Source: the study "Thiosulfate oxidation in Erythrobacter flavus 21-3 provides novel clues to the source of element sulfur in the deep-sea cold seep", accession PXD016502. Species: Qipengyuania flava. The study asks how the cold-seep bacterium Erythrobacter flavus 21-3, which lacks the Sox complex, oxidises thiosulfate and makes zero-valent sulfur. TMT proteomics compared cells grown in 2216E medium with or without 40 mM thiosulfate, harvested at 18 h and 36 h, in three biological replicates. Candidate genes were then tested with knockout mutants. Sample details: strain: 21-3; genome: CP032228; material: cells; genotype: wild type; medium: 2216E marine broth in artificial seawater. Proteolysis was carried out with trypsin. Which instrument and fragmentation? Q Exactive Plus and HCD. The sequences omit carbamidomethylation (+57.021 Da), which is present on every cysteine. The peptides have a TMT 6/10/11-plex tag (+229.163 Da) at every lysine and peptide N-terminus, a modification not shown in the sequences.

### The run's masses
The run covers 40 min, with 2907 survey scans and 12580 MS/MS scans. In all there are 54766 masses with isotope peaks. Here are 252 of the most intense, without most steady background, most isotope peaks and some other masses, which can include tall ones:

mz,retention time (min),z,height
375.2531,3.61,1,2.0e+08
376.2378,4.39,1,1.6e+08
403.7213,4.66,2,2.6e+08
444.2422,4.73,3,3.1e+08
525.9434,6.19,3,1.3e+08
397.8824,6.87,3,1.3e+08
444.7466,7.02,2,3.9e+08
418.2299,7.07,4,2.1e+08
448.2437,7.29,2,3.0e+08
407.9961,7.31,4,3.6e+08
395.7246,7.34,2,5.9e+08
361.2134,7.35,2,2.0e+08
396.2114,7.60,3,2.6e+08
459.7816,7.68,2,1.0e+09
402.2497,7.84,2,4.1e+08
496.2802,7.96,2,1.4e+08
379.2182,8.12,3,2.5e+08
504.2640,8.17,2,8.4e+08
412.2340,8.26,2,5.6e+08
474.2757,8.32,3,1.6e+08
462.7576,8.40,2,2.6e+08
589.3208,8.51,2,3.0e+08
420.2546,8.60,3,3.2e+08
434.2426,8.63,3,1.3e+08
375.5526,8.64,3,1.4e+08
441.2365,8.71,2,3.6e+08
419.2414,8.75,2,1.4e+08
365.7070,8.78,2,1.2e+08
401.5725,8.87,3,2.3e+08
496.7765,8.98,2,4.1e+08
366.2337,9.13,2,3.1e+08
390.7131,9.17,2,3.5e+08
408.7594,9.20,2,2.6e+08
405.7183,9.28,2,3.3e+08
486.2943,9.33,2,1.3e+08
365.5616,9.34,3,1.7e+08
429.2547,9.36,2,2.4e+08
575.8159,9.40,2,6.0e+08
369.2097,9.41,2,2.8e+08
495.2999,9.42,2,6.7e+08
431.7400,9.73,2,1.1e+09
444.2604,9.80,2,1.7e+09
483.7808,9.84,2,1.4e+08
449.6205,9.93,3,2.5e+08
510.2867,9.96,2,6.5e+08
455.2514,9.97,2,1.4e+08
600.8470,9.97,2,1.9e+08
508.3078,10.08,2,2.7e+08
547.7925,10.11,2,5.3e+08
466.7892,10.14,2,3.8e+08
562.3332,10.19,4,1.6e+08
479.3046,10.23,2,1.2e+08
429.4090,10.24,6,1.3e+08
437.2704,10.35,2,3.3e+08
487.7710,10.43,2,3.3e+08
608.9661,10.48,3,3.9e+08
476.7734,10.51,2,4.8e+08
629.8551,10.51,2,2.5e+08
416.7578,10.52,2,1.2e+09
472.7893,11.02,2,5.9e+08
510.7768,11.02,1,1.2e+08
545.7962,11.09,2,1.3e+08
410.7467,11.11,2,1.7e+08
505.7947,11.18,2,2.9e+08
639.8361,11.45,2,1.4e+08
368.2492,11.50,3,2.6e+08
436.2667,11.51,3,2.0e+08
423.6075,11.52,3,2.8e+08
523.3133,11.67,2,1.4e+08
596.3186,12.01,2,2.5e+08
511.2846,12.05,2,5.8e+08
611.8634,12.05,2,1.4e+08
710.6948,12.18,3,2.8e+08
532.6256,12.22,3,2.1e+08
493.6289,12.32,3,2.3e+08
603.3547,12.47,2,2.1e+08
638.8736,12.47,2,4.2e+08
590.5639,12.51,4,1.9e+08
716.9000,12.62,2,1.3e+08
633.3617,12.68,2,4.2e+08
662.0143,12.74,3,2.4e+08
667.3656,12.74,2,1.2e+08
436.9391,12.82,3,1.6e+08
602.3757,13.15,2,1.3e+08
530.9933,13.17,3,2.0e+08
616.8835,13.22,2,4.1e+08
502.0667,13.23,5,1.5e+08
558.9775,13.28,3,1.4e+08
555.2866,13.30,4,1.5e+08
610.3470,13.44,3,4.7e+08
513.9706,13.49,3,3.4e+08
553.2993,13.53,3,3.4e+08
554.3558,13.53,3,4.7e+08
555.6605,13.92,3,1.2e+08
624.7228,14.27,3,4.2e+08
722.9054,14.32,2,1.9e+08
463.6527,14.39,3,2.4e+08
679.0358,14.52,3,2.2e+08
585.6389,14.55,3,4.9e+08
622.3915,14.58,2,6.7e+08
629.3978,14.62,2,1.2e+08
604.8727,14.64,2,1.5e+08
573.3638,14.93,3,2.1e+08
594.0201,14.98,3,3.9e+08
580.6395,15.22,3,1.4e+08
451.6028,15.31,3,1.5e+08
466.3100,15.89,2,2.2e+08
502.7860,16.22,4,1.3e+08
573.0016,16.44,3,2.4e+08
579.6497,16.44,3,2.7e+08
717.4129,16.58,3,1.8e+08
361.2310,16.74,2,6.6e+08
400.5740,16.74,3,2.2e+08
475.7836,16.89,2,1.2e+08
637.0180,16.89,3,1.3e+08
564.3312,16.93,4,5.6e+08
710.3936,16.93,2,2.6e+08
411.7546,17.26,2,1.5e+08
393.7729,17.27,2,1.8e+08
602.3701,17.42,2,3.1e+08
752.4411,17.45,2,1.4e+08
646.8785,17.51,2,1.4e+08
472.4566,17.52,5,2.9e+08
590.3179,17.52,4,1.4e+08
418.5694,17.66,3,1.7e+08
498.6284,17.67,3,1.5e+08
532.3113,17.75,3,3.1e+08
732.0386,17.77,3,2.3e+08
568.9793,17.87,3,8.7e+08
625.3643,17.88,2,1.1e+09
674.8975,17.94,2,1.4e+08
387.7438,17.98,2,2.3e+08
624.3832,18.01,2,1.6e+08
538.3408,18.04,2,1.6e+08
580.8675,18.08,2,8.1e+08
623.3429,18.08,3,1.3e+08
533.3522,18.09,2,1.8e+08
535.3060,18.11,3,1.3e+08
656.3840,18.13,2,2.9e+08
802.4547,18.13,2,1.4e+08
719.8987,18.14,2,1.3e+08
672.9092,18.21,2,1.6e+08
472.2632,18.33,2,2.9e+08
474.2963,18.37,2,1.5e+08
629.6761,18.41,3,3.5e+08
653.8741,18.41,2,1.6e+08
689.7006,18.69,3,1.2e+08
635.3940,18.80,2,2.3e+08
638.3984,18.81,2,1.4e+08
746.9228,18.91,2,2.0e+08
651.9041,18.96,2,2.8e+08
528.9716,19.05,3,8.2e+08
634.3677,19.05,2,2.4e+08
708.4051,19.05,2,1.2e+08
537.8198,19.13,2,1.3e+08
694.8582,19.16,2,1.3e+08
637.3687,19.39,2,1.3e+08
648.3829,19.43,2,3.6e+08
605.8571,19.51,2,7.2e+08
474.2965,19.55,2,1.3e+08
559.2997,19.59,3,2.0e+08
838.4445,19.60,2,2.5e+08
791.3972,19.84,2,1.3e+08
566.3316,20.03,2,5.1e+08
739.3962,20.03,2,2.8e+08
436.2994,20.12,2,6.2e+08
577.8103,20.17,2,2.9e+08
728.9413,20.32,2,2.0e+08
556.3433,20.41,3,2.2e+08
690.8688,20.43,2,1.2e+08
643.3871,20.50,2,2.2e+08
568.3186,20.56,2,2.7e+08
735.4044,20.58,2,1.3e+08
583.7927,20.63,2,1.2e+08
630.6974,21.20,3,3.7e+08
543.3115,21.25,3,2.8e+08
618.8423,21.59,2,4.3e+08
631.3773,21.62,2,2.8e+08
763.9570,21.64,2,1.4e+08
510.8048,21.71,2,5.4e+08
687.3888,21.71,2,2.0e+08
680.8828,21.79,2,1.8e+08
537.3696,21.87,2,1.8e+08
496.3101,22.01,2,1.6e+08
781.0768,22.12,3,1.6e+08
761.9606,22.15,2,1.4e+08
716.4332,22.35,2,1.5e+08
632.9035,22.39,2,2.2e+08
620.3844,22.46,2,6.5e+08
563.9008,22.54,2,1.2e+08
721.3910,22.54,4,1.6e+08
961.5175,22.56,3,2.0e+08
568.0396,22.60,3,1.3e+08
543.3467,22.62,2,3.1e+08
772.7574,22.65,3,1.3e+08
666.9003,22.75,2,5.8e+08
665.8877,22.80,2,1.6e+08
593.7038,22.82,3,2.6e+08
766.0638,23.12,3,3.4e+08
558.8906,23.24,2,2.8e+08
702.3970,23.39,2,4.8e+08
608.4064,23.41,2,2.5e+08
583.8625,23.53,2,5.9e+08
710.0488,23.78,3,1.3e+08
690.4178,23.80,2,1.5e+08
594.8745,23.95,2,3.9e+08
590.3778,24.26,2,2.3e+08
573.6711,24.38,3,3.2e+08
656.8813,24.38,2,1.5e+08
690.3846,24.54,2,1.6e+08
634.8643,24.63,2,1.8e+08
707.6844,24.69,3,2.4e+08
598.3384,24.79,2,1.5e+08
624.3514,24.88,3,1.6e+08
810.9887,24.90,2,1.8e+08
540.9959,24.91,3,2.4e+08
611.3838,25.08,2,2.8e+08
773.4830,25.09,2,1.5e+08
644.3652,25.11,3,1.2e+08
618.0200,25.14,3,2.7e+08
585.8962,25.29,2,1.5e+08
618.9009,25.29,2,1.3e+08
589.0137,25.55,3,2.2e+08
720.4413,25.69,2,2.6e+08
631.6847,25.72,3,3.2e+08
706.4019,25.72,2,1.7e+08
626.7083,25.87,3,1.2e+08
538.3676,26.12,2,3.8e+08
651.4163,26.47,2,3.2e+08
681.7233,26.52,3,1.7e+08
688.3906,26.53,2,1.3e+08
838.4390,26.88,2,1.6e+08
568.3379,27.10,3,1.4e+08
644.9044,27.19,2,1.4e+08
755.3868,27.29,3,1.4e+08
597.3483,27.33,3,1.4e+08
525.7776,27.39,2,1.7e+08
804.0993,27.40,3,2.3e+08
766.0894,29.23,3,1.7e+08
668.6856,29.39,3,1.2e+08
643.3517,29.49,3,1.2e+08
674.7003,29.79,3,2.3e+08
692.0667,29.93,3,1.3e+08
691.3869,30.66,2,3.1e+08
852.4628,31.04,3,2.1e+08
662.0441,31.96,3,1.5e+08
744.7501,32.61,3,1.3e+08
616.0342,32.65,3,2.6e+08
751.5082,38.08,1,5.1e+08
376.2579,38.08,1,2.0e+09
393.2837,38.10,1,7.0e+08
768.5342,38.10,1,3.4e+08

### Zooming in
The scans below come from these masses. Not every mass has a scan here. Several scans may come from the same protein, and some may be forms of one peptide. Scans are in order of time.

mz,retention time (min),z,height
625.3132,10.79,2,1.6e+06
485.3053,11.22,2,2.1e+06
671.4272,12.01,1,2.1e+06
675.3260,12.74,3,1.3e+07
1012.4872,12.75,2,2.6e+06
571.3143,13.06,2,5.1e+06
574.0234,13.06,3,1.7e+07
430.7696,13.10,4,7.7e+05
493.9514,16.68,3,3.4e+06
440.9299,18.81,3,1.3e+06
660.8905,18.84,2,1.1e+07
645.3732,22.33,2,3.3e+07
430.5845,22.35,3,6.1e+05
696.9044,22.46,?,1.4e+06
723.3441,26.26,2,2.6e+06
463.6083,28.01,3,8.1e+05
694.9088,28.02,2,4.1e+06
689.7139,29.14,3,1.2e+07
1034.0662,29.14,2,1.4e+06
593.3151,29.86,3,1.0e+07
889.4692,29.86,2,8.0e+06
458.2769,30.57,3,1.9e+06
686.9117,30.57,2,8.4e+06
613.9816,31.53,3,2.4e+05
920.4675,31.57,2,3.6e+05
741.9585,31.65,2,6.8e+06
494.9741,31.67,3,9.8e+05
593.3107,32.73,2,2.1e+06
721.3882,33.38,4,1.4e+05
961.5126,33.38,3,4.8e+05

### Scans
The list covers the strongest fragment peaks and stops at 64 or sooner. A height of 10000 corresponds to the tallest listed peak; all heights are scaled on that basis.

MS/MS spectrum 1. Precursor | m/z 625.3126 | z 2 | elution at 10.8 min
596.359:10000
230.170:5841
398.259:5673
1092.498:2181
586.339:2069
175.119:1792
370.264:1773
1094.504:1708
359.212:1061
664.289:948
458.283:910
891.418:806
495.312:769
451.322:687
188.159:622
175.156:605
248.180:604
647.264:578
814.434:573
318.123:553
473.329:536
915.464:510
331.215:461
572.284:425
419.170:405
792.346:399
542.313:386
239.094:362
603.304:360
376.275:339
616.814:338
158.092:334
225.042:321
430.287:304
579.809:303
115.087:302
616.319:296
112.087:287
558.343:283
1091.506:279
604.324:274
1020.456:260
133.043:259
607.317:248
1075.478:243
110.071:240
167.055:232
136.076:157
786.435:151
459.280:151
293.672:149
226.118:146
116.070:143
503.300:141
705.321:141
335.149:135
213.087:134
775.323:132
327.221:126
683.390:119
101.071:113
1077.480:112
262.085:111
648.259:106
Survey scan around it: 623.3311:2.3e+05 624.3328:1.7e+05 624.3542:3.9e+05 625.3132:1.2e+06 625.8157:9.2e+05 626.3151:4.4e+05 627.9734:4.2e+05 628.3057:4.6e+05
Peak identities:
* 175.119 = y1 +R
* 335.149 = y2 +C
* 664.289 = y5 +PMT
* 792.346 = y6 +Q
* 891.418 = y7 +V
* 359.212 = b1 +E
* 458.283 = b2 +V
* 586.339 = b3 +Q
* 683.390 = b4 +P
* 814.434 = b5 +M
* 158.092 = y1-NH3
* 318.123 = y2-NH3
* 419.170 = y3-NH3
* 647.264 = y5-NH3
* 775.323 = y6-NH3
* 331.215 = a1
* 430.287 = a2
* 558.343 = a3
* 786.435 = a5
* 101.071 = imm. Q
* 112.087 = imm. R-NH3
* 133.043 = imm. C(cam)
* 230.170 = tag ion
Possible peptides:
1) EVQPMTCR	0.99
Source protein: Chemotaxis protein CheA (cheAII, A0A3T1CGM4, Qipengyuania flava)

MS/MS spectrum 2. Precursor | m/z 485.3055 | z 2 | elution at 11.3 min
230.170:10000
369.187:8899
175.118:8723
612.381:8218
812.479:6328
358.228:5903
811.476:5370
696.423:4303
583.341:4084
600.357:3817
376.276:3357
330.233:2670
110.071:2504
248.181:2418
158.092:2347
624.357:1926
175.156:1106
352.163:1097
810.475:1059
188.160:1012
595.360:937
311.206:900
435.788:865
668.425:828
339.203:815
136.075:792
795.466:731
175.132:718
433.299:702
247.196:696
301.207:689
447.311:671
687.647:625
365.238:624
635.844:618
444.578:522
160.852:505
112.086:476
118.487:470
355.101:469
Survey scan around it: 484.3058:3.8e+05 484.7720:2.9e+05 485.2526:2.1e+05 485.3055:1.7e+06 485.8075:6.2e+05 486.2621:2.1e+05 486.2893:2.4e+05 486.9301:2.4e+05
Peak identities:
* 175.118 = y1 +R
* 612.381 = y6
* 358.228 = b1 +Q
* 583.341 = b4 +PAG
* 696.423 = b5 +L
* 158.092 = y1-NH3
* 595.360 = y6-NH3
* 330.233 = a1
* 668.425 = a5
* 339.203 = PAGL internal
* 112.086 = imm. R-NH3
* 230.170 = tag ion
Possible peptides:
1) QPAGLVR	0.60
Source protein: Antifreeze glycopeptide polyprotein (D0Y83_09515, A0A5P6NC22, Qipengyuania flava), if the peptide is right

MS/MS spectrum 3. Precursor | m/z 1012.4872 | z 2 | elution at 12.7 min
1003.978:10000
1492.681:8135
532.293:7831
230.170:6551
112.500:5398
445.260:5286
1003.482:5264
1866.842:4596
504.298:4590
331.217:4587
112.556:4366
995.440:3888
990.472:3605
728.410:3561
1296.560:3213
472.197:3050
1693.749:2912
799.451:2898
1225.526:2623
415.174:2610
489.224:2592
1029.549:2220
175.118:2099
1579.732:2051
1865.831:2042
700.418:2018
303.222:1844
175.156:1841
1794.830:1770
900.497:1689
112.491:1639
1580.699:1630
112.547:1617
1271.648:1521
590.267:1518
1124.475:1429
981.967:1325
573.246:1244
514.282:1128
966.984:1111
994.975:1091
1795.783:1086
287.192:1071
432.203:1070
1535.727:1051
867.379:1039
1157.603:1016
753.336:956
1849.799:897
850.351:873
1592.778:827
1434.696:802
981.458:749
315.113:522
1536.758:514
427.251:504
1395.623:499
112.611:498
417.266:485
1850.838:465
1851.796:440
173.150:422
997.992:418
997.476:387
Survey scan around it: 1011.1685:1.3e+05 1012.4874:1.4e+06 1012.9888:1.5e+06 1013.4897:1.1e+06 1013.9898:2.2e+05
Peak identities:
* 175.118 = y1 +R
* 432.203 = y3 +PC
* 489.224 = y4 +G
* 590.267 = y5 +T
* 753.336 = y6 +Y
* 867.379 = y7 +N
* 995.440 = y8 +Q
* 1124.475 = y9 +E
* 1225.526 = y10 +T
* 1296.560 = y11 +A
* 1395.623 = y12 +V
* 1492.681 = y13 +P
* 1579.732 = y14 +S
* 1693.749 = y15 +N
* 331.217 = b1 +T
* 445.260 = b2 +N
* 532.293 = b3 +S
* 728.410 = b5 +PV
* 799.451 = b6 +A
* 900.497 = b7 +T
* 1029.549 = b8 +E
* 1157.603 = b9 +Q
* 1271.648 = b10 +N
* 1434.696 = b11 +Y
* 1535.727 = b12 +T
* 1592.778 = b13 +G
* 415.174 = y3-NH3
* 472.197 = y4-NH3
* 573.246 = y5-NH3
* 850.351 = y7-NH3
* 427.251 = b2-H2O
* 514.282 = b3-H2O
* 303.222 = a1
* 417.266 = a2
* 504.298 = a3
* 700.418 = a5
* 1003.482 = prec-H2O++
* 1003.978 = prec-NH3++
* 315.113 = GPC internal
* 230.170 = tag ion
Possible peptides:
1) TNSPVATEQNYTGPCR	0.99
Source protein: Uncharacterized protein (D0Y83_10810, A0A5P6NCK6, Qipengyuania flava)

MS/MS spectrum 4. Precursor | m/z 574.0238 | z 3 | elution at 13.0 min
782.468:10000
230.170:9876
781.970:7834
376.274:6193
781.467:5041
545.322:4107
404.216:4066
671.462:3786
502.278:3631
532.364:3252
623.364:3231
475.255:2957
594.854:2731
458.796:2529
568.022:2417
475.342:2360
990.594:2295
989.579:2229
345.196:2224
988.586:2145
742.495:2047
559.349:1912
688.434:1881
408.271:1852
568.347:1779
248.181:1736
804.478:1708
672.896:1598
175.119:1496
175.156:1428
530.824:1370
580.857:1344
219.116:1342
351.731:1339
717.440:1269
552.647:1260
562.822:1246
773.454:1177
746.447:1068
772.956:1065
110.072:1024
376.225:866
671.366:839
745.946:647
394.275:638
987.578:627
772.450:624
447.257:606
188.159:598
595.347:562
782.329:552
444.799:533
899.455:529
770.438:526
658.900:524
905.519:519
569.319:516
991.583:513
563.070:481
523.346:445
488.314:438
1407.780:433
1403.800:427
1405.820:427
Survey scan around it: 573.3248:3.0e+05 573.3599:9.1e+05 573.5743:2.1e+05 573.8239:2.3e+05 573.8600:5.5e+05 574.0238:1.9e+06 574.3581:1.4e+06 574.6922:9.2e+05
Peak identities:
* 376.274 = y1 +K
* 475.342 = y2 +V
* 532.364 = y3 +G
* 717.440 = y5 +GQ
* 804.478 = y6 +S
* 905.519 = y7 +T
* 688.434 = y9++ +KL
* 345.196 = b1 +D
* 351.731 = b2++ +K
* 408.271 = b3++ +L
* 458.796 = b4++ +T
* 530.824 = b6++ +SG
* 594.854 = b7++ +Q
* 623.364 = b8++ +G
* 672.896 = b9++ +V
* 568.022 = prec-H2O+++
* 568.347 = prec-NH3+++
* 230.170 = tag ion
Possible peptides:
1) DKLTSGQGVK	0.99
Source protein: Uncharacterized protein (D0Y83_10810, A0A5P6NCK6, Qipengyuania flava)

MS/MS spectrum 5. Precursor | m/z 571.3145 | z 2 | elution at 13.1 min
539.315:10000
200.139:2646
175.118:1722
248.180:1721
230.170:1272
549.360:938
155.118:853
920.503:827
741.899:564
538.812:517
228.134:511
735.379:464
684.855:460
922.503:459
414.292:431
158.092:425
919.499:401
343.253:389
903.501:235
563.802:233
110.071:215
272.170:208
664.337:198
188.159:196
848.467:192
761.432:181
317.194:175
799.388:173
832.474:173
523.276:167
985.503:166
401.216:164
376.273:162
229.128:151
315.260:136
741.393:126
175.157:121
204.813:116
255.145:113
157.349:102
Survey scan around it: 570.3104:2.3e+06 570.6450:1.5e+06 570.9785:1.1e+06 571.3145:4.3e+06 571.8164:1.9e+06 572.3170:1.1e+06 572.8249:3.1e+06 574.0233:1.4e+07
Peak identities:
* 175.118 = y1 +R
* 317.194 = y3 +AA
* 799.388 = y7
* 343.253 = b1 +L
* 414.292 = b2 +A
* 158.092 = y1-NH3
* 229.128 = y2-NH3
* 401.216 = y4-NH3
* 664.337 = y6-CH4SO
* 735.379 = y7-CH4SO
* 832.474 = b6-CH4SO
* 315.260 = a1
* 549.360 = a3
* 539.315 = prec-CH4SO++
* 230.170 = tag ion
Possible peptides:
1) LAYM[Oxidation]TAAR	0.55
Source protein: Dienelactone hydrolase family protein (D0Y83_02950, A0A5P6N8Q1, Qipengyuania flava), if the peptide is right

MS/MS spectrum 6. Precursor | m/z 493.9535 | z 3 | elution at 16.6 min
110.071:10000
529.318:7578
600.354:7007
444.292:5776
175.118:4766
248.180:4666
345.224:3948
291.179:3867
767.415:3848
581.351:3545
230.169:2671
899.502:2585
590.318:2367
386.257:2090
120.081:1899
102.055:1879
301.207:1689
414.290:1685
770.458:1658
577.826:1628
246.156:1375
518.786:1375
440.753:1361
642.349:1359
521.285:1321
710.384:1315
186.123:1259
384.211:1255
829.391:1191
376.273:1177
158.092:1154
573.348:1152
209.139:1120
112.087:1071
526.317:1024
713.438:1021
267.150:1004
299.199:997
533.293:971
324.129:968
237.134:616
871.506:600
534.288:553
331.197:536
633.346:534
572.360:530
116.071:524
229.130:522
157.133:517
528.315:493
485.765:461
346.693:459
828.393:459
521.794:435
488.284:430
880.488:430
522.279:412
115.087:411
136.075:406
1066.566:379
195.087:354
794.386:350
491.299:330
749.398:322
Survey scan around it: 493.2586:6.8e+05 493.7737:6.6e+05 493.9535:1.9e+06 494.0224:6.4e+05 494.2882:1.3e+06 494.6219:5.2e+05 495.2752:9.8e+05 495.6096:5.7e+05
Peak identities:
* 175.118 = y1 +R
* 246.156 = y2 +A
* 345.224 = y3 +V
* 444.292 = y4 +V
* 581.351 = y5 +H
* 291.179 = y5++
* 767.415 = y7 +GE
* 384.211 = y7++
* 440.753 = y8++ +L
* 1066.566 = y10 +N[Deamidated]A
* 301.207 = b1 +A
* 414.290 = b2 +L
* 529.318 = b3 +N[Deamidated]
* 600.354 = b4 +A
* 713.438 = b5 +L
* 770.458 = b6 +G
* 899.502 = b7 +E
* 518.786 = b8++ +H
* 158.092 = y1-NH3
* 229.130 = y2-NH3
* 346.693 = y6-H2O++
* 749.398 = y7-H2O
* 572.360 = a4
* 871.506 = a7
* 209.139 = HV-CO internal
* 237.134 = HV internal
* 324.129 = GEH internal
* 102.055 = imm. E
* 110.071 = imm. H
* 112.087 = imm. R-NH3
* 230.169 = tag ion
Possible peptides:
1) ALN[Deamidated]ALGEHVVAR	0.99
Source protein: Antifreeze glycopeptide polyprotein (D0Y83_09515, A0A5P6NC22, Qipengyuania flava)

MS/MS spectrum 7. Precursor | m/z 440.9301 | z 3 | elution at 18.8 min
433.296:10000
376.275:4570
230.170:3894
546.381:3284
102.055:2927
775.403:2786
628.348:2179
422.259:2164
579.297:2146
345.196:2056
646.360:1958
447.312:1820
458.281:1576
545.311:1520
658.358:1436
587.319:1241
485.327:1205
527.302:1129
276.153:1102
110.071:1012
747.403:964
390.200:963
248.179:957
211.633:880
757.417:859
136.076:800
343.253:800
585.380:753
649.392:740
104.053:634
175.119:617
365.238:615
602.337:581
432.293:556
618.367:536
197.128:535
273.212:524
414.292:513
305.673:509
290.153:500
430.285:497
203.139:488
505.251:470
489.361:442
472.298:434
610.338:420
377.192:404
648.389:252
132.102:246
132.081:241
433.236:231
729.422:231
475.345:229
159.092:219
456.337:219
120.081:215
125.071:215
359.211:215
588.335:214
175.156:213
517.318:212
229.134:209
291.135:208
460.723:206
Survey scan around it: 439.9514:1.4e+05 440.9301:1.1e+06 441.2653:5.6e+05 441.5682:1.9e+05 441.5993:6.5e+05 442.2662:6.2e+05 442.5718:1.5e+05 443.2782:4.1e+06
Peak identities:
* 376.275 = y1 +K
* 433.296 = y2 +G
* 546.381 = y3 +L
* 345.196 = b1 +D
* 458.281 = b2 +L
* 545.311 = b3 +S
* 646.360 = b4 +T
* 775.403 = b5 +E
* 527.302 = b3-H2O
* 628.348 = b4-H2O
* 430.285 = a2
* 517.318 = a3
* 618.367 = a4
* 747.403 = a5
* 102.055 = imm. E
* 230.170 = tag ion
Possible peptides:
1) DLSTELGK	0.99
Source protein: Chemotaxis protein CheA (cheAII, A0A3T1CGM4, Qipengyuania flava)

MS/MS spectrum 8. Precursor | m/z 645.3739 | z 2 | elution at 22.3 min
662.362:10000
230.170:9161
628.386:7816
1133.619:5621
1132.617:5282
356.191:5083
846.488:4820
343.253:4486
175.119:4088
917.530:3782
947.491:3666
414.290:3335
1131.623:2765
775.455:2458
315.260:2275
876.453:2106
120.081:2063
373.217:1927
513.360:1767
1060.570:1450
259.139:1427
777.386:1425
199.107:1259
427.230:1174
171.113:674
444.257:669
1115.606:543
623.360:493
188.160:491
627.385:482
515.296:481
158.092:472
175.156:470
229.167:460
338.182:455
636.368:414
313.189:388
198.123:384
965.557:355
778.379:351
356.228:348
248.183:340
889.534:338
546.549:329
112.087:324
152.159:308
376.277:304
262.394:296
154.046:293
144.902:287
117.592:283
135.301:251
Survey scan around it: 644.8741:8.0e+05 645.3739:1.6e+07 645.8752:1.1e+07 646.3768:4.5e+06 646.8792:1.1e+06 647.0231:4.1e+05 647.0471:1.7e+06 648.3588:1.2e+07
Peak identities:
* 175.119 = y1 +R
* 373.217 = y3 +PT
* 444.257 = y4 +A
* 515.296 = y5 +A
* 662.362 = y6 +F
* 777.386 = y7 +D
* 876.453 = y8 +V
* 947.491 = y9 +A
* 343.253 = b1 +L
* 414.290 = b2 +A
* 513.360 = b3 +V
* 628.386 = b4 +D
* 775.455 = b5 +F
* 846.488 = b6 +A
* 917.530 = b7 +A
* 158.092 = y1-NH3
* 259.139 = y2-NH3
* 356.191 = y3-NH3
* 427.230 = y4-NH3
* 315.260 = a1
* 889.534 = a7
* 636.368 = prec-H2O++
* 171.113 = AV internal
* 199.107 = PT internal
* 112.087 = imm. R-NH3
* 120.081 = imm. F
* 230.170 = tag ion
Possible peptides:
1) LAVDFAAPTR	0.99
Source protein: Antifreeze glycopeptide polyprotein (D0Y83_09515, A0A5P6NC22, Qipengyuania flava)

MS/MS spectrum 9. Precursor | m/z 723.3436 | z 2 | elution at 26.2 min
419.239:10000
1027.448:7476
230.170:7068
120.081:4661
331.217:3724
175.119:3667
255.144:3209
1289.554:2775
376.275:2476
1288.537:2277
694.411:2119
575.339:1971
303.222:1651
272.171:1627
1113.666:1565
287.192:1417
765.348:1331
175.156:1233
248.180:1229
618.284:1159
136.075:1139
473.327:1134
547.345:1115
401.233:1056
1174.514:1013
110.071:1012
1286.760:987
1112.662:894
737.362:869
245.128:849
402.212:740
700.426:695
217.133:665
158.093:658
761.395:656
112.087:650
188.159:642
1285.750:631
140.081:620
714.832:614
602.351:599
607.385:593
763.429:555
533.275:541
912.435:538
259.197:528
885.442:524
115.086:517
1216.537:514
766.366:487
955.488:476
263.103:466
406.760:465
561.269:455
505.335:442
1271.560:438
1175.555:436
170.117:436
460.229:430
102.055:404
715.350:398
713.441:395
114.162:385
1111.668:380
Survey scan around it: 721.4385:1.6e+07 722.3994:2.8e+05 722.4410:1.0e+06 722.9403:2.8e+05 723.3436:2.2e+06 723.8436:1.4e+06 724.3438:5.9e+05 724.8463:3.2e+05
Peak identities:
* 175.119 = y1 +R
* 272.171 = y2 +P
* 419.239 = y3 +F
* 287.192 = b1 +G
* 401.233 = b2 +N
* 561.269 = b3 +C
* 618.284 = b4 +G
* 765.348 = b5 +F
* 912.435 = b6 +F
* 1027.448 = b7 +D
* 1174.514 = b8 +F
* 1271.560 = b9 +P
* 158.093 = y1-NH3
* 255.144 = y2-NH3
* 402.212 = y3-NH3
* 259.197 = a1
* 533.275 = a3
* 737.362 = a5
* 714.832 = prec-NH3++
* 217.133 = FP-CO internal
* 245.128 = FP internal
* 263.103 = FD internal
* 112.087 = imm. R-NH3
* 120.081 = imm. F
* 230.170 = tag ion
Possible peptides:
1) GNCGFFDFPR	0.99
Source protein: Chemotaxis protein CheA (cheAII, A0A3T1CGM4, Qipengyuania flava)

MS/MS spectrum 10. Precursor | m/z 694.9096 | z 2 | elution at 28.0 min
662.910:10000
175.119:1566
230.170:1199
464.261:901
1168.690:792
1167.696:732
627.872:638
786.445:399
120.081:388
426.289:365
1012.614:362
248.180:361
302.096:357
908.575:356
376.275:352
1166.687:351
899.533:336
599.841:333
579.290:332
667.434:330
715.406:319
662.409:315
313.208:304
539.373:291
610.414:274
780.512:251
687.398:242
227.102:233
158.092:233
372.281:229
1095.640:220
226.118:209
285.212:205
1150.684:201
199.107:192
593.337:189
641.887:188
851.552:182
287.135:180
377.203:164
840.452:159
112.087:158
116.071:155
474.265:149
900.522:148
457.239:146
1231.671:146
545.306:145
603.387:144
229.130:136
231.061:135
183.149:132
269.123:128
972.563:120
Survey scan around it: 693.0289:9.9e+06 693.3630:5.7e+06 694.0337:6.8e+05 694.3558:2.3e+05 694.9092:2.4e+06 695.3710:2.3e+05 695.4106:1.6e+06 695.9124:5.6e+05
Peak identities:
* 175.119 = y1 +R
* 474.265 = y4 +GLE
* 545.306 = y5 +A
* 715.406 = y7 +GL
* 786.445 = y8 +A
* 899.533 = y9 +L
* 1012.614 = y10 +L
* 377.203 = b1 +M[Oxidation]
* 972.563 = b8
* 158.092 = y1-NH3
* 287.135 = y2-NH3
* 457.239 = y4-NH3
* 426.289 = b2-CH4SO
* 539.373 = b3-CH4SO
* 610.414 = b4-CH4SO
* 667.434 = b5-CH4SO
* 780.512 = b6-CH4SO
* 851.552 = b7-CH4SO
* 908.575 = b8-CH4SO
* 662.910 = prec-CH4SO++
* 112.087 = imm. R-NH3
* 230.170 = tag ion
Possible peptides:
1) M[Oxidation]LLAGLAGLER	0.99
Source protein: Antifreeze glycopeptide polyprotein (D0Y83_09515, A0A5P6NC22, Qipengyuania flava)

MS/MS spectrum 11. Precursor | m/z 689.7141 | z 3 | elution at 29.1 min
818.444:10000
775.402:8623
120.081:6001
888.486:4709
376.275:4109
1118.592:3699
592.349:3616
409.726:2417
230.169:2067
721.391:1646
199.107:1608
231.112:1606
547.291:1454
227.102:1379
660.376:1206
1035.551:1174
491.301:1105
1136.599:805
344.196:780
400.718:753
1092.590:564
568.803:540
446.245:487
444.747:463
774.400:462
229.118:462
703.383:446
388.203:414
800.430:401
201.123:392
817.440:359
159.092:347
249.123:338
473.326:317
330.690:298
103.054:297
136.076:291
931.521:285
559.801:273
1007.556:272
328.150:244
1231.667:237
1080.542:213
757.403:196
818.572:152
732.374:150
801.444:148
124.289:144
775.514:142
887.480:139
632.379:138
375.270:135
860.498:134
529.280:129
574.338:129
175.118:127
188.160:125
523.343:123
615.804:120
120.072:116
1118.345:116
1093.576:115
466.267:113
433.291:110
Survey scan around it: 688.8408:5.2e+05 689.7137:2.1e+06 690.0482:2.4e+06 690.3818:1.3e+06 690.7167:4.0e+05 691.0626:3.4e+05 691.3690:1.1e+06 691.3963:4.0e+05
Peak identities:
* 376.275 = y1 +K
* 491.301 = y2 +D
* 592.349 = y3 +T
* 721.391 = y4 +E
* 818.444 = y5 +P
* 409.726 = y5++
* 931.521 = y6 +I
* 466.267 = y6++
* 446.245 = b2 +SE
* 547.291 = b3 +T
* 660.376 = b4 +I
* 775.402 = b5 +D
* 888.486 = b6 +L
* 1035.551 = b7 +F
* 1136.599 = b8 +T
* 574.338 = y3-H2O
* 703.383 = y4-H2O
* 800.430 = y5-H2O
* 400.718 = y5-H2O++
* 529.280 = b3-H2O
* 1118.592 = b8-H2O
* 1231.667 = b9-H2O
* 632.379 = a4
* 1007.556 = a7
* 199.107 = PE-CO internal
* 201.123 = ID-CO internal
* 227.102 = PE internal
* 229.118 = ID internal
* 231.112 = FT-H2O internal
* 249.123 = FT internal
* 328.150 = PET internal
* 120.081 = imm. F
* 230.169 = tag ion
Possible peptides:
1) SETIDLFTIPETDK	0.99
Source protein: D-alanine--D-alanine ligase (ddl_2, A0A3T1CJ13, Qipengyuania flava)

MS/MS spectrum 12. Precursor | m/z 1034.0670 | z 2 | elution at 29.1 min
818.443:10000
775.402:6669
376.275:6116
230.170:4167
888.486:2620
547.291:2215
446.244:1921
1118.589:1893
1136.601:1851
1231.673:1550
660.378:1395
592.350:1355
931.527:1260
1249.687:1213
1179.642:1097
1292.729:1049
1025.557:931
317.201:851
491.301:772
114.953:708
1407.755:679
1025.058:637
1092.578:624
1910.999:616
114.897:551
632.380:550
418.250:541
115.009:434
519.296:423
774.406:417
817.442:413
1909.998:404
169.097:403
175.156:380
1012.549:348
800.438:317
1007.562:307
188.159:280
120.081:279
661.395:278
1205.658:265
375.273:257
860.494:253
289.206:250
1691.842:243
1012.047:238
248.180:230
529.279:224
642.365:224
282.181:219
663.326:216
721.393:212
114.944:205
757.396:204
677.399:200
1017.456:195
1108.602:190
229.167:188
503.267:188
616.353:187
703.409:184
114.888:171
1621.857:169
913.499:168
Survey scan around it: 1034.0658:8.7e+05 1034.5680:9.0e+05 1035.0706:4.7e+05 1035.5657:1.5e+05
The same neutral mass as scan 11, at another charge and at about the same time. The peaks in common include scan 11's b6, b8, y1, y2, y3, y4, y5 and y6.
Peak identities:
* 376.275 = y1 +K
* 491.301 = y2 +D
* 592.350 = y3 +T
* 721.393 = y4 +E
* 818.443 = y5 +P
* 931.527 = y6 +I
* 1179.642 = y8 +FT
* 1292.729 = y9 +L
* 1407.755 = y10 +D
* 317.201 = b1 +S
* 446.244 = b2 +E
* 547.291 = b3 +T
* 660.378 = b4 +I
* 775.402 = b5 +D
* 888.486 = b6 +L
* 1136.601 = b8 +FT
* 1249.687 = b9 +I
* 1691.842 = b13
* 800.438 = y5-H2O
* 529.279 = b3-H2O
* 642.365 = b4-H2O
* 757.396 = b5-H2O
* 1118.589 = b8-H2O
* 1231.673 = b9-H2O
* 289.206 = a1
* 418.250 = a2
* 519.296 = a3
* 632.380 = a4
* 860.494 = a6
* 1108.602 = a8
* 1025.058 = prec-H2O++
* 1025.557 = prec-NH3++
* 120.081 = imm. F
* 230.170 = tag ion
Possible peptides:
1) SETIDLFTIPETDK	0.99
Source protein: D-alanine--D-alanine ligase (ddl_2, A0A3T1CJ13, Qipengyuania flava)

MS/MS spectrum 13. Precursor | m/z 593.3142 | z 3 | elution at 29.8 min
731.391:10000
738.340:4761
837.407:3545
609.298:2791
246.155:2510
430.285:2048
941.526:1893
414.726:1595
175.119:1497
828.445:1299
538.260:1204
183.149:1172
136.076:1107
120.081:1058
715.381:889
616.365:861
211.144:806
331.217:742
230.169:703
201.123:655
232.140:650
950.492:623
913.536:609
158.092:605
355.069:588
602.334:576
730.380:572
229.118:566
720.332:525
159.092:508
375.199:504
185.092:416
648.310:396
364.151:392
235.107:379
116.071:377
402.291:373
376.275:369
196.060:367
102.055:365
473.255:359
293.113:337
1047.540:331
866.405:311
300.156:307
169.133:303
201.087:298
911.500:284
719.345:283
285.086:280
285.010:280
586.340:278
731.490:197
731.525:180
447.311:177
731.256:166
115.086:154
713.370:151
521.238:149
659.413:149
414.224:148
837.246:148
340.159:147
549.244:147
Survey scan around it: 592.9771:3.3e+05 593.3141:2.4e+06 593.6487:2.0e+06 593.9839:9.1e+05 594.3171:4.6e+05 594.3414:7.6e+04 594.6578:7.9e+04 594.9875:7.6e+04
Peak identities:
* 175.119 = y1 +R
* 246.155 = y2 +A
* 375.199 = y3 +E
* 538.260 = y4 +Y
* 609.298 = y5 +A
* 738.340 = y6 +E
* 837.407 = y7 +V
* 950.492 = y8 +L
* 1047.540 = y9 +P
* 331.217 = b1 +T
* 430.285 = b2 +V
* 616.365 = b3 +W
* 731.391 = b4 +D
* 828.445 = b5 +P
* 941.526 = b6 +L
* 158.092 = y1-NH3
* 521.238 = y4-NH3
* 720.332 = y6-H2O
* 402.291 = a2
* 913.536 = a6
* 183.149 = PL-CO internal
* 201.087 = EA internal
* 201.123 = VE-CO internal
* 211.144 = PL internal
* 229.118 = VE internal
* 235.107 = AY internal
* 293.113 = YE internal
* 300.156 = VEA internal
* 364.151 = EAY internal
* 102.055 = imm. E
* 136.076 = imm. Y
* 159.092 = imm. W
* 230.169 = tag ion
Possible peptides:
1) TVWDPLVEAYEAR	0.99
Source protein: ATPase (EKJ_10120, A0A3T1CGQ1, Qipengyuania flava)

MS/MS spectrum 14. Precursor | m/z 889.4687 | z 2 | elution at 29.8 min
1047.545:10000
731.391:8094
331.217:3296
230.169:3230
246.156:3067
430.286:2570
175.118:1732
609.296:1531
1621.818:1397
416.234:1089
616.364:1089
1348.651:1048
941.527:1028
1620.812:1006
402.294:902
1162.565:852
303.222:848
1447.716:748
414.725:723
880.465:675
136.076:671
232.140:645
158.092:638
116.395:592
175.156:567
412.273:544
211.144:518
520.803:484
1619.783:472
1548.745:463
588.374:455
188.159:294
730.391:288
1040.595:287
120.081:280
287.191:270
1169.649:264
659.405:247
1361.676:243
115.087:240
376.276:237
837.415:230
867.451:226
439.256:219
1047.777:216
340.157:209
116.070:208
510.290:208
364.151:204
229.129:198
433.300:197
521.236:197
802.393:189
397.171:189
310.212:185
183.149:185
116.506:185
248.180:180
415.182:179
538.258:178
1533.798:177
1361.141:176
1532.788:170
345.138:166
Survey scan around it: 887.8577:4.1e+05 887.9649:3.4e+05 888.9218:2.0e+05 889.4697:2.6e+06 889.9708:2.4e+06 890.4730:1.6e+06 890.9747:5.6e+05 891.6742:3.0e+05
The same neutral mass as scan 13, at another charge and at about the same time. The peaks in common include scan 13's b4, b6, y1, y2, y4, y5, y7 and y9.
Peak identities:
* 175.118 = y1 +R
* 246.156 = y2 +A
* 538.258 = y4 +YE
* 609.296 = y5 +A
* 837.415 = y7 +VE
* 1047.545 = y9 +PL
* 1162.565 = y10 +D
* 1348.651 = y11 +W
* 1447.716 = y12 +V
* 331.217 = b1 +T
* 430.286 = b2 +V
* 616.364 = b3 +W
* 731.391 = b4 +D
* 941.527 = b6 +PL
* 1040.595 = b7 +V
* 1532.788 = b11
* 158.092 = y1-NH3
* 229.129 = y2-NH3
* 521.236 = y4-NH3
* 412.273 = b2-H2O
* 303.222 = a1
* 402.294 = a2
* 588.374 = a3
* 880.465 = prec-H2O++
* 183.149 = PL-CO internal
* 211.144 = PL internal
* 310.212 = PLV internal
* 364.151 = EAY internal
* 439.256 = PLVE internal
* 510.290 = PLVEA internal
* 136.076 = imm. Y
* 230.169 = tag ion
* 1533.798 = b11 iso1
Possible peptides:
1) TVWDPLVEAYEAR	0.99
Source protein: ATPase (EKJ_10120, A0A3T1CGQ1, Qipengyuania flava)

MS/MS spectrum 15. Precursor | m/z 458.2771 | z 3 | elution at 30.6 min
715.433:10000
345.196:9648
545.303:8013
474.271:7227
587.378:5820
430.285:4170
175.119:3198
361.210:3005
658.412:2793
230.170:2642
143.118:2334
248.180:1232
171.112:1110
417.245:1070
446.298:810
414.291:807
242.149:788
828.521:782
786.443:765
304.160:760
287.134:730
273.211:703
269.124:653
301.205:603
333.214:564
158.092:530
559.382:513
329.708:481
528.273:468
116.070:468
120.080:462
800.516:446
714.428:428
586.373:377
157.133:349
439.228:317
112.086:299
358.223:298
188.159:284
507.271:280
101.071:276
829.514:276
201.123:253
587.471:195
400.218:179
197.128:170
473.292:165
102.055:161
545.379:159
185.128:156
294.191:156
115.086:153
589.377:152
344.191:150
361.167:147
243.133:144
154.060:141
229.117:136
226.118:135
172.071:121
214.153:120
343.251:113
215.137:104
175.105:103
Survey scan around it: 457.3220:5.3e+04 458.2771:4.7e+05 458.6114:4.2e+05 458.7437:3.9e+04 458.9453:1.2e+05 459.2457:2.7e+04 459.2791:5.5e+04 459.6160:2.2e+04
Compared with scan 10, this peptide measures about 16.00 Da lighter. The peaks in common include scan 10's y1, y4, y5 and y8. Moved by the same mass: scan 10's b1 to 361.210.
Peak identities:
* 175.119 = y1 +R
* 304.160 = y2 +E
* 417.245 = y3 +L
* 474.271 = y4 +G
* 545.303 = y5 +A
* 786.443 = y8 +AGL
* 361.210 = b1 +M
* 587.378 = b3 +LL
* 658.412 = b4 +A
* 715.433 = b5 +G
* 828.521 = b6 +L
* 158.092 = y1-NH3
* 287.134 = y2-NH3
* 400.218 = y3-NH3
* 528.273 = y5-NH3
* 333.214 = a1
* 446.298 = a2
* 559.382 = a3
* 143.118 = GL-CO internal
* 157.133 = LA-CO internal
* 171.112 = GL internal
* 185.128 = LA internal
* 215.137 = LE-CO internal
* 242.149 = LAG internal
* 243.133 = LE internal
* 102.055 = imm. E
* 112.086 = imm. R-NH3
* 230.170 = tag ion
Possible peptides:
1) MLLAGLAGLER	0.99
Source protein: Antifreeze glycopeptide polyprotein (D0Y83_09515, A0A5P6NC22, Qipengyuania flava)

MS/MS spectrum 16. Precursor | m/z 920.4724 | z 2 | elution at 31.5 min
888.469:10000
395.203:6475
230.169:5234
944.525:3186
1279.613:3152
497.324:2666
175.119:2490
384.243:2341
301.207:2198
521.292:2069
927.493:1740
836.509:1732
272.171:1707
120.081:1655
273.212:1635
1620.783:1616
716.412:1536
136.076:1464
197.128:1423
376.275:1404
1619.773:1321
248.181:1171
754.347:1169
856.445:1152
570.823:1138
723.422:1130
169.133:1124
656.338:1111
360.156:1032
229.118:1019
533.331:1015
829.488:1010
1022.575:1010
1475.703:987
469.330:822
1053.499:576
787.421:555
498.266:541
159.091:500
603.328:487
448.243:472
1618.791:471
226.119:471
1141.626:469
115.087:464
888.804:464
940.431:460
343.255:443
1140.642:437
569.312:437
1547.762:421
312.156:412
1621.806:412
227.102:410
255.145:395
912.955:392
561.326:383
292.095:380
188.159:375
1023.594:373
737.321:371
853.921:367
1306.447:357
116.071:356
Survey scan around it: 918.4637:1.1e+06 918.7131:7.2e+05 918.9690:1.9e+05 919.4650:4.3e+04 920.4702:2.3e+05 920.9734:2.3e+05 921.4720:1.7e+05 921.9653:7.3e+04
Peak identities:
* 175.119 = y1 +R
* 395.203 = y3 +YG
* 754.347 = y6 +PFD
* 940.431 = y7 +W
* 1279.613 = y10 +PEL
* 301.207 = b1 +A
* 448.243 = b2 +M[Oxidation]
* 561.326 = b3 +L
* 787.421 = b5 +PE
* 737.321 = y6-NH3
* 384.243 = b2-CH4SO
* 723.422 = b5-CH4SO
* 836.509 = b6-CH4SO
* 273.212 = a1
* 533.331 = a3
* 888.469 = prec-CH4SO++
* 360.156 = PFD internal
* 120.081 = imm. F
* 136.076 = imm. Y
* 159.091 = imm. W
* 230.169 = tag ion
Possible peptides:
1) AM[Oxidation]LPELWPFDYGR	0.90
Source protein: D-alanine--D-alanine ligase (ddl_2, A0A3T1CJ13, Qipengyuania flava)

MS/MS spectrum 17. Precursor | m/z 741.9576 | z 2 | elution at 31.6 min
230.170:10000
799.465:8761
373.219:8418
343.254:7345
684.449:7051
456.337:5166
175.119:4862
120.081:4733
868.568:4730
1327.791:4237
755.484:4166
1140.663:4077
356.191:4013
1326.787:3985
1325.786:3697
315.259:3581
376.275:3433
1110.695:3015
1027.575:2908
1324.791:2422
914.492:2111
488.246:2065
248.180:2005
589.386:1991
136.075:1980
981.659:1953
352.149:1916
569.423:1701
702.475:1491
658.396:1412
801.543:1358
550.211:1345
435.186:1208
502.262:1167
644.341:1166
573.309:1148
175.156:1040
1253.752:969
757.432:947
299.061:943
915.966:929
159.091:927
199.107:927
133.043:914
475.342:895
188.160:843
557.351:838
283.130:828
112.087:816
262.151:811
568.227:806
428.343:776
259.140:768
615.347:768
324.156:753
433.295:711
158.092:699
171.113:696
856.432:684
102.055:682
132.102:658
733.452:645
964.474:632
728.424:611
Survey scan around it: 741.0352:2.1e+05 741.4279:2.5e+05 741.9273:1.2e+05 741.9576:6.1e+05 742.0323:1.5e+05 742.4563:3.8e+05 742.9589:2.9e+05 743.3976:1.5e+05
Peak identities:
* 175.119 = y1 +R
* 373.219 = y3 +PT
* 502.262 = y4 +E
* 615.347 = y5 +I
* 728.424 = y6 +L
* 799.465 = y7 +A
* 914.492 = y8 +D
* 1027.575 = y9 +I
* 1140.663 = y10 +L
* 343.254 = b1 +L
* 456.337 = b2 +L
* 569.423 = b3 +I
* 684.449 = b4 +D
* 755.484 = b5 +A
* 868.568 = b6 +L
* 981.659 = b7 +I
* 1110.695 = b8 +E
* 158.092 = y1-NH3
* 259.140 = y2-NH3
* 356.191 = y3-NH3
* 315.259 = a1
* 428.343 = a2
* 171.113 = PT-CO internal
* 199.107 = PT internal
* 102.055 = imm. E
* 112.087 = imm. R-NH3
* 230.170 = tag ion
Possible peptides:
1) LLIDALIEPTR	0.99
Source protein: Phosphoribosylformylglycinamidine cyclo-ligase (purM, A0A3T1CKH6, Qipengyuania flava)

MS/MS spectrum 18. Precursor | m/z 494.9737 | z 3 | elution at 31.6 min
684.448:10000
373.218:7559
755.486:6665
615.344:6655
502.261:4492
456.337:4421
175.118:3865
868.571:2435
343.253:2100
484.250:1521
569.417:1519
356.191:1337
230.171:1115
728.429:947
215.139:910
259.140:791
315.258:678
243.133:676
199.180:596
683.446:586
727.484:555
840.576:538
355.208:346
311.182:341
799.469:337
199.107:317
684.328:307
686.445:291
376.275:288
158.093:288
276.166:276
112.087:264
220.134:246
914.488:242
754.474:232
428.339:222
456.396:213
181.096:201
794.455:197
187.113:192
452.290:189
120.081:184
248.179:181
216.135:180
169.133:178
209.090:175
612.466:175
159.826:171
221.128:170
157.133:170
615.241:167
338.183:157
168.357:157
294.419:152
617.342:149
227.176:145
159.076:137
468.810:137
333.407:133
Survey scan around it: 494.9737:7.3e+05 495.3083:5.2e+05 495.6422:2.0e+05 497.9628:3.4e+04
Same neutral mass as scan 17, at another charge and at about the same time. Shared peaks include scan 17's b6, y1, y3, y4, y5, y6, y7 and y8.
Peak identities:
* 175.118 = y1 +R
* 276.166 = y2 +T
* 373.218 = y3 +P
* 187.113 = y3++
* 502.261 = y4 +E
* 615.344 = y5 +I
* 728.429 = y6 +L
* 799.469 = y7 +A
* 914.488 = y8 +D
* 343.253 = b1 +L
* 456.337 = b2 +L
* 569.417 = b3 +I
* 684.448 = b4 +D
* 755.486 = b5 +A
* 868.571 = b6 +L
* 158.093 = y1-NH3
* 259.140 = y2-NH3
* 355.208 = y3-H2O
* 356.191 = y3-NH3
* 484.250 = y4-H2O
* 315.258 = a1
* 428.339 = a2
* 840.576 = a6
* 181.096 = PT-H2O internal
* 199.107 = PT internal
* 199.180 = LI-CO internal
* 215.139 = IE-CO internal
* 227.176 = LI internal
* 243.133 = IE internal
* 112.087 = imm. R-NH3
* 230.171 = tag ion
Possible peptides:
1) LLIDALIEPTR	0.99
Source protein: Phosphoribosylformylglycinamidine cyclo-ligase (purM, A0A3T1CKH6, Qipengyuania flava)

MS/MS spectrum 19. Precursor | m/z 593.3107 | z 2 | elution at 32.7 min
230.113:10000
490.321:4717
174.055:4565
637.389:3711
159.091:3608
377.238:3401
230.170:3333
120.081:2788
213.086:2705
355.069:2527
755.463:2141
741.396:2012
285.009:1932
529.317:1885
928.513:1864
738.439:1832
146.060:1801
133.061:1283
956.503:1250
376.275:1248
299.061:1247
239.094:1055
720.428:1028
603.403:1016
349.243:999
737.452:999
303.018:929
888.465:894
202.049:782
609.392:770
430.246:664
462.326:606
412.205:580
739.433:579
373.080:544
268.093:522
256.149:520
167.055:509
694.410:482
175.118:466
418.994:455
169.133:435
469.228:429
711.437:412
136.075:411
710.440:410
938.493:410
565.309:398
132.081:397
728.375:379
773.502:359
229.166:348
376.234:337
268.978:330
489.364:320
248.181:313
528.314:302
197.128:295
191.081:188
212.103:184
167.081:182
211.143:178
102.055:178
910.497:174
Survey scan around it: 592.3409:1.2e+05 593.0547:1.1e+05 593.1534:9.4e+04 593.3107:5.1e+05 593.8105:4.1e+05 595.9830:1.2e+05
Peak identities: nothing assigned
Possible peptides: unknown

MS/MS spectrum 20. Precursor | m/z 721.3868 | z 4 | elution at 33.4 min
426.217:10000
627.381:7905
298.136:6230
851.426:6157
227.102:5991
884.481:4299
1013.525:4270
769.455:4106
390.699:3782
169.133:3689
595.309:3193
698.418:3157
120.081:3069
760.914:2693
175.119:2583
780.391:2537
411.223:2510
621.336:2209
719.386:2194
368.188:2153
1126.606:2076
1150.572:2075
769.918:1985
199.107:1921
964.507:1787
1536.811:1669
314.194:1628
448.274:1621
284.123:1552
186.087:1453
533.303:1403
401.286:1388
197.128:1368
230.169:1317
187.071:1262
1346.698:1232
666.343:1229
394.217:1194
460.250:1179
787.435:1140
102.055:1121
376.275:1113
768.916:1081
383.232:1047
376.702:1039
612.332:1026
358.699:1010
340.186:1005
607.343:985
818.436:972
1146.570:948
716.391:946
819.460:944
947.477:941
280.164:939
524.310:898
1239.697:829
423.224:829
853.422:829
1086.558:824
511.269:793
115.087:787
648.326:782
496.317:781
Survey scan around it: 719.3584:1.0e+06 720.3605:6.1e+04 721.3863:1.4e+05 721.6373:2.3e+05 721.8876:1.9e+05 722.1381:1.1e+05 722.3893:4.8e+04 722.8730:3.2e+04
Peak identities:
* 175.119 = y1 +R
* 401.286 = y3 +LL
* 627.381 = y5 +PE
* 314.194 = y5++
* 698.418 = y6 +A
* 769.455 = y7 +A
* 884.481 = y8 +D
* 1013.525 = y9 +E
* 1126.606 = y10 +L
* 1239.697 = y11 +L
* 1536.811 = y14 +PEA
* 768.916 = y14++
* 448.274 = b2 +FA
* 595.309 = b3 +M[Oxidation]
* 666.343 = b4 +A
* 780.391 = b5 +N
* 851.426 = b6 +A
* 964.507 = b7 +L
* 1150.572 = b9 +GE
* 1346.698 = b11 +PV
* 716.391 = b5-CH4SO
* 947.477 = b7-NH3
* 169.133 = PV-CO internal
* 186.087 = AN internal
* 187.071 = GE internal
* 197.128 = PV internal
* 199.107 = EP-CO internal
* 227.102 = EP internal
* 284.123 = GEP internal
* 298.136 = PEA internal
* 340.186 = PEL internal
* 411.223 = PEAL internal
* 423.224 = EPVP internal
* 524.310 = PEALL internal
* 607.343 = PVPEAL internal
* 102.055 = imm. E
* 120.081 = imm. F
* 230.169 = tag ion
Possible peptides:
1) FAM[Oxidation]ANALGEPVPEALLEDAAPELLR	0.99
Source protein: Antifreeze glycopeptide polyprotein (D0Y83_09515, A0A5P6NC22, Qipengyuania flava)

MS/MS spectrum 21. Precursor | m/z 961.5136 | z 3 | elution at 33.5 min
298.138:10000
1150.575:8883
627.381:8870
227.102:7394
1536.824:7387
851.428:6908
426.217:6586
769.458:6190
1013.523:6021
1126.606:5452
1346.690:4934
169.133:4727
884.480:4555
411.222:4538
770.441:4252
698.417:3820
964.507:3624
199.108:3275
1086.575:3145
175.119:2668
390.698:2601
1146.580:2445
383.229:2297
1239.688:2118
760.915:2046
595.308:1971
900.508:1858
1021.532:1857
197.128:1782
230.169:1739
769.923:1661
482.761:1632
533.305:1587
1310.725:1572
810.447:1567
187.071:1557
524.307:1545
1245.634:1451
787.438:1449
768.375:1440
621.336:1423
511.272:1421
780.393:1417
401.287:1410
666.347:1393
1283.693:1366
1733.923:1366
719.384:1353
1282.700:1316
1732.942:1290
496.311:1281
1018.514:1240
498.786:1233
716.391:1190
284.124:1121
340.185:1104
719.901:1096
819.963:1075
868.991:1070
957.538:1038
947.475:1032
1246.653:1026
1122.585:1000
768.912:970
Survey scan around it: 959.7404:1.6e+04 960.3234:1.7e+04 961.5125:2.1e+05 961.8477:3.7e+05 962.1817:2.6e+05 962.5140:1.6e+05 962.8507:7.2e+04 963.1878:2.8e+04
The same neutral mass as scan 20, in a different charge state and at about the same time. Shared peaks include that scan's y6, y7, y8, y9, y10, y11, y14 and y14++.
Peak identities:
* 175.119 = y1 +R
* 401.287 = y3 +LL
* 627.381 = y5 +PE
* 698.417 = y6 +A
* 769.458 = y7 +A
* 884.480 = y8 +D
* 1013.523 = y9 +E
* 1126.606 = y10 +L
* 1239.688 = y11 +L
* 1310.725 = y12 +A
* 1536.824 = y14 +PE
* 768.912 = y14++
* 1732.942 = y16 +PV
* 595.308 = b3 +FAM[Oxidation]
* 666.347 = b4 +A
* 780.393 = b5 +N
* 851.428 = b6 +A
* 964.507 = b7 +L
* 1021.532 = b8 +G
* 1150.575 = b9 +E
* 1346.690 = b11 +PV
* 716.391 = b5-CH4SO
* 900.508 = b7-CH4SO
* 947.475 = b7-NH3
* 957.538 = b8-CH4SO
* 1086.575 = b9-CH4SO
* 1282.700 = b11-CH4SO
* 1122.585 = a9
* 169.133 = PV-CO internal
* 187.071 = GE internal
* 197.128 = PV internal
* 199.108 = EP-CO internal
* 227.102 = EP internal
* 284.124 = GEP internal
* 298.138 = PEA internal
* 340.185 = PEL internal
* 411.222 = PEAL internal
* 524.307 = PEALL internal
* 230.169 = tag ion
* 1283.693 = b11-CH4SO iso1
Possible peptides:
1) FAM[Oxidation]ANALGEPVPEALLEDAAPELLR	0.99
Source protein: Antifreeze glycopeptide polyprotein (D0Y83_09515, A0A5P6NC22, Qipengyuania flava)

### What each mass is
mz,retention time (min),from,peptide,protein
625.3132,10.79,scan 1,EVQPMTCR,cheAII
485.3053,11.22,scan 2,QPAGLVR (uncertain),"Antifreeze glycopeptide polyprotein (A0A5P6NC22), if the peptide is right"
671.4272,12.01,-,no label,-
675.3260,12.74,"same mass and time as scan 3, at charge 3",TNSPVATEQNYTGPCR,Uncharacterized protein (A0A5P6NCK6)
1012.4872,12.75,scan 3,TNSPVATEQNYTGPCR,Uncharacterized protein (A0A5P6NCK6)
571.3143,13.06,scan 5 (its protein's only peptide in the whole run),LAYM[Oxidation]TAAR (uncertain),"Dienelactone hydrolase family protein (A0A5P6N8Q1), if the peptide is right (rests on one peptide)"
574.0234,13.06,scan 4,DKLTSGQGVK,Uncharacterized protein (A0A5P6NCK6)
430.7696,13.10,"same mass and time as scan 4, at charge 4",DKLTSGQGVK,Uncharacterized protein (A0A5P6NCK6)
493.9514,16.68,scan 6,ALN[Deamidated]ALGEHVVAR,Antifreeze glycopeptide polyprotein (A0A5P6NC22)
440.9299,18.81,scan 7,DLSTELGK,cheAII
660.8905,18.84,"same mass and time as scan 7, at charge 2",DLSTELGK,cheAII
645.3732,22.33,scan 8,LAVDFAAPTR,Antifreeze glycopeptide polyprotein (A0A5P6NC22)
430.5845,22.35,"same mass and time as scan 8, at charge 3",LAVDFAAPTR,Antifreeze glycopeptide polyprotein (A0A5P6NC22)
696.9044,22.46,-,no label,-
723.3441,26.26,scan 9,GNCGFFDFPR,cheAII
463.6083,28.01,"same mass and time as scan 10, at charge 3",M[Oxidation]LLAGLAGLER,Antifreeze glycopeptide polyprotein (A0A5P6NC22)
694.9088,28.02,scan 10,M[Oxidation]LLAGLAGLER,Antifreeze glycopeptide polyprotein (A0A5P6NC22)
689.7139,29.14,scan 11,SETIDLFTIPETDK,D-alanine--D-alanine ligase (A0A3T1CJ13)
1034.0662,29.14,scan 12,SETIDLFTIPETDK,D-alanine--D-alanine ligase (A0A3T1CJ13)
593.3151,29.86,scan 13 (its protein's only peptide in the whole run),TVWDPLVEAYEAR,ATPase (A0A3T1CGQ1) (rests on one peptide)
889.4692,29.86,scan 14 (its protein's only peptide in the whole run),TVWDPLVEAYEAR,ATPase (A0A3T1CGQ1) (rests on one peptide)
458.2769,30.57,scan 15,MLLAGLAGLER,Antifreeze glycopeptide polyprotein (A0A5P6NC22)
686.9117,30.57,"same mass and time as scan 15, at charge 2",MLLAGLAGLER,Antifreeze glycopeptide polyprotein (A0A5P6NC22)
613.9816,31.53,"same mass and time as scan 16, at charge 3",AM[Oxidation]LPELWPFDYGR,D-alanine--D-alanine ligase (A0A3T1CJ13)
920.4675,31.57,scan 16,AM[Oxidation]LPELWPFDYGR,D-alanine--D-alanine ligase (A0A3T1CJ13)
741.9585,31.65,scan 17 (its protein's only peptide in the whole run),LLIDALIEPTR,purM (rests on one peptide)
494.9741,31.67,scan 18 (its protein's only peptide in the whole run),LLIDALIEPTR,purM (rests on one peptide)
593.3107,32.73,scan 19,no label,-
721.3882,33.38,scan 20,FAM[Oxidation]ANALGEPVPEALLEDAAPELLR,Antifreeze glycopeptide polyprotein (A0A5P6NC22)
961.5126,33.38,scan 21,FAM[Oxidation]ANALGEPVPEALLEDAAPELLR,Antifreeze glycopeptide polyprotein (A0A5P6NC22)

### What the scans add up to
- Scans 1, 7 and 9: 3 peptides of Chemotaxis protein CheA (cheAII, A0A3T1CGM4, Qipengyuania flava). These scans cover residues 48-57, 238-245 and 699-706 of its 795 residues.
- Scans 3 and 4: 2 peptides of Uncharacterized protein (D0Y83_10810, A0A5P6NCK6, Qipengyuania flava). These scans cover residues 57-66 and 91-106 of its 120 residues.
- Scans 6, 8, 10, 15, 20 and 21: 4 peptides of Antifreeze glycopeptide polyprotein (D0Y83_09515, A0A5P6NC22, Qipengyuania flava). These scans cover residues 201-212, 327-351, 523-533 and 546-555 of its 620 residues. Scan 2 may belong here too.
- Scans 11, 12 and 16: 2 peptides of D-alanine--D-alanine ligase (ddl_2, A0A3T1CJ13, Qipengyuania flava). These scans cover residues 2-15 and 263-275 of its 356 residues.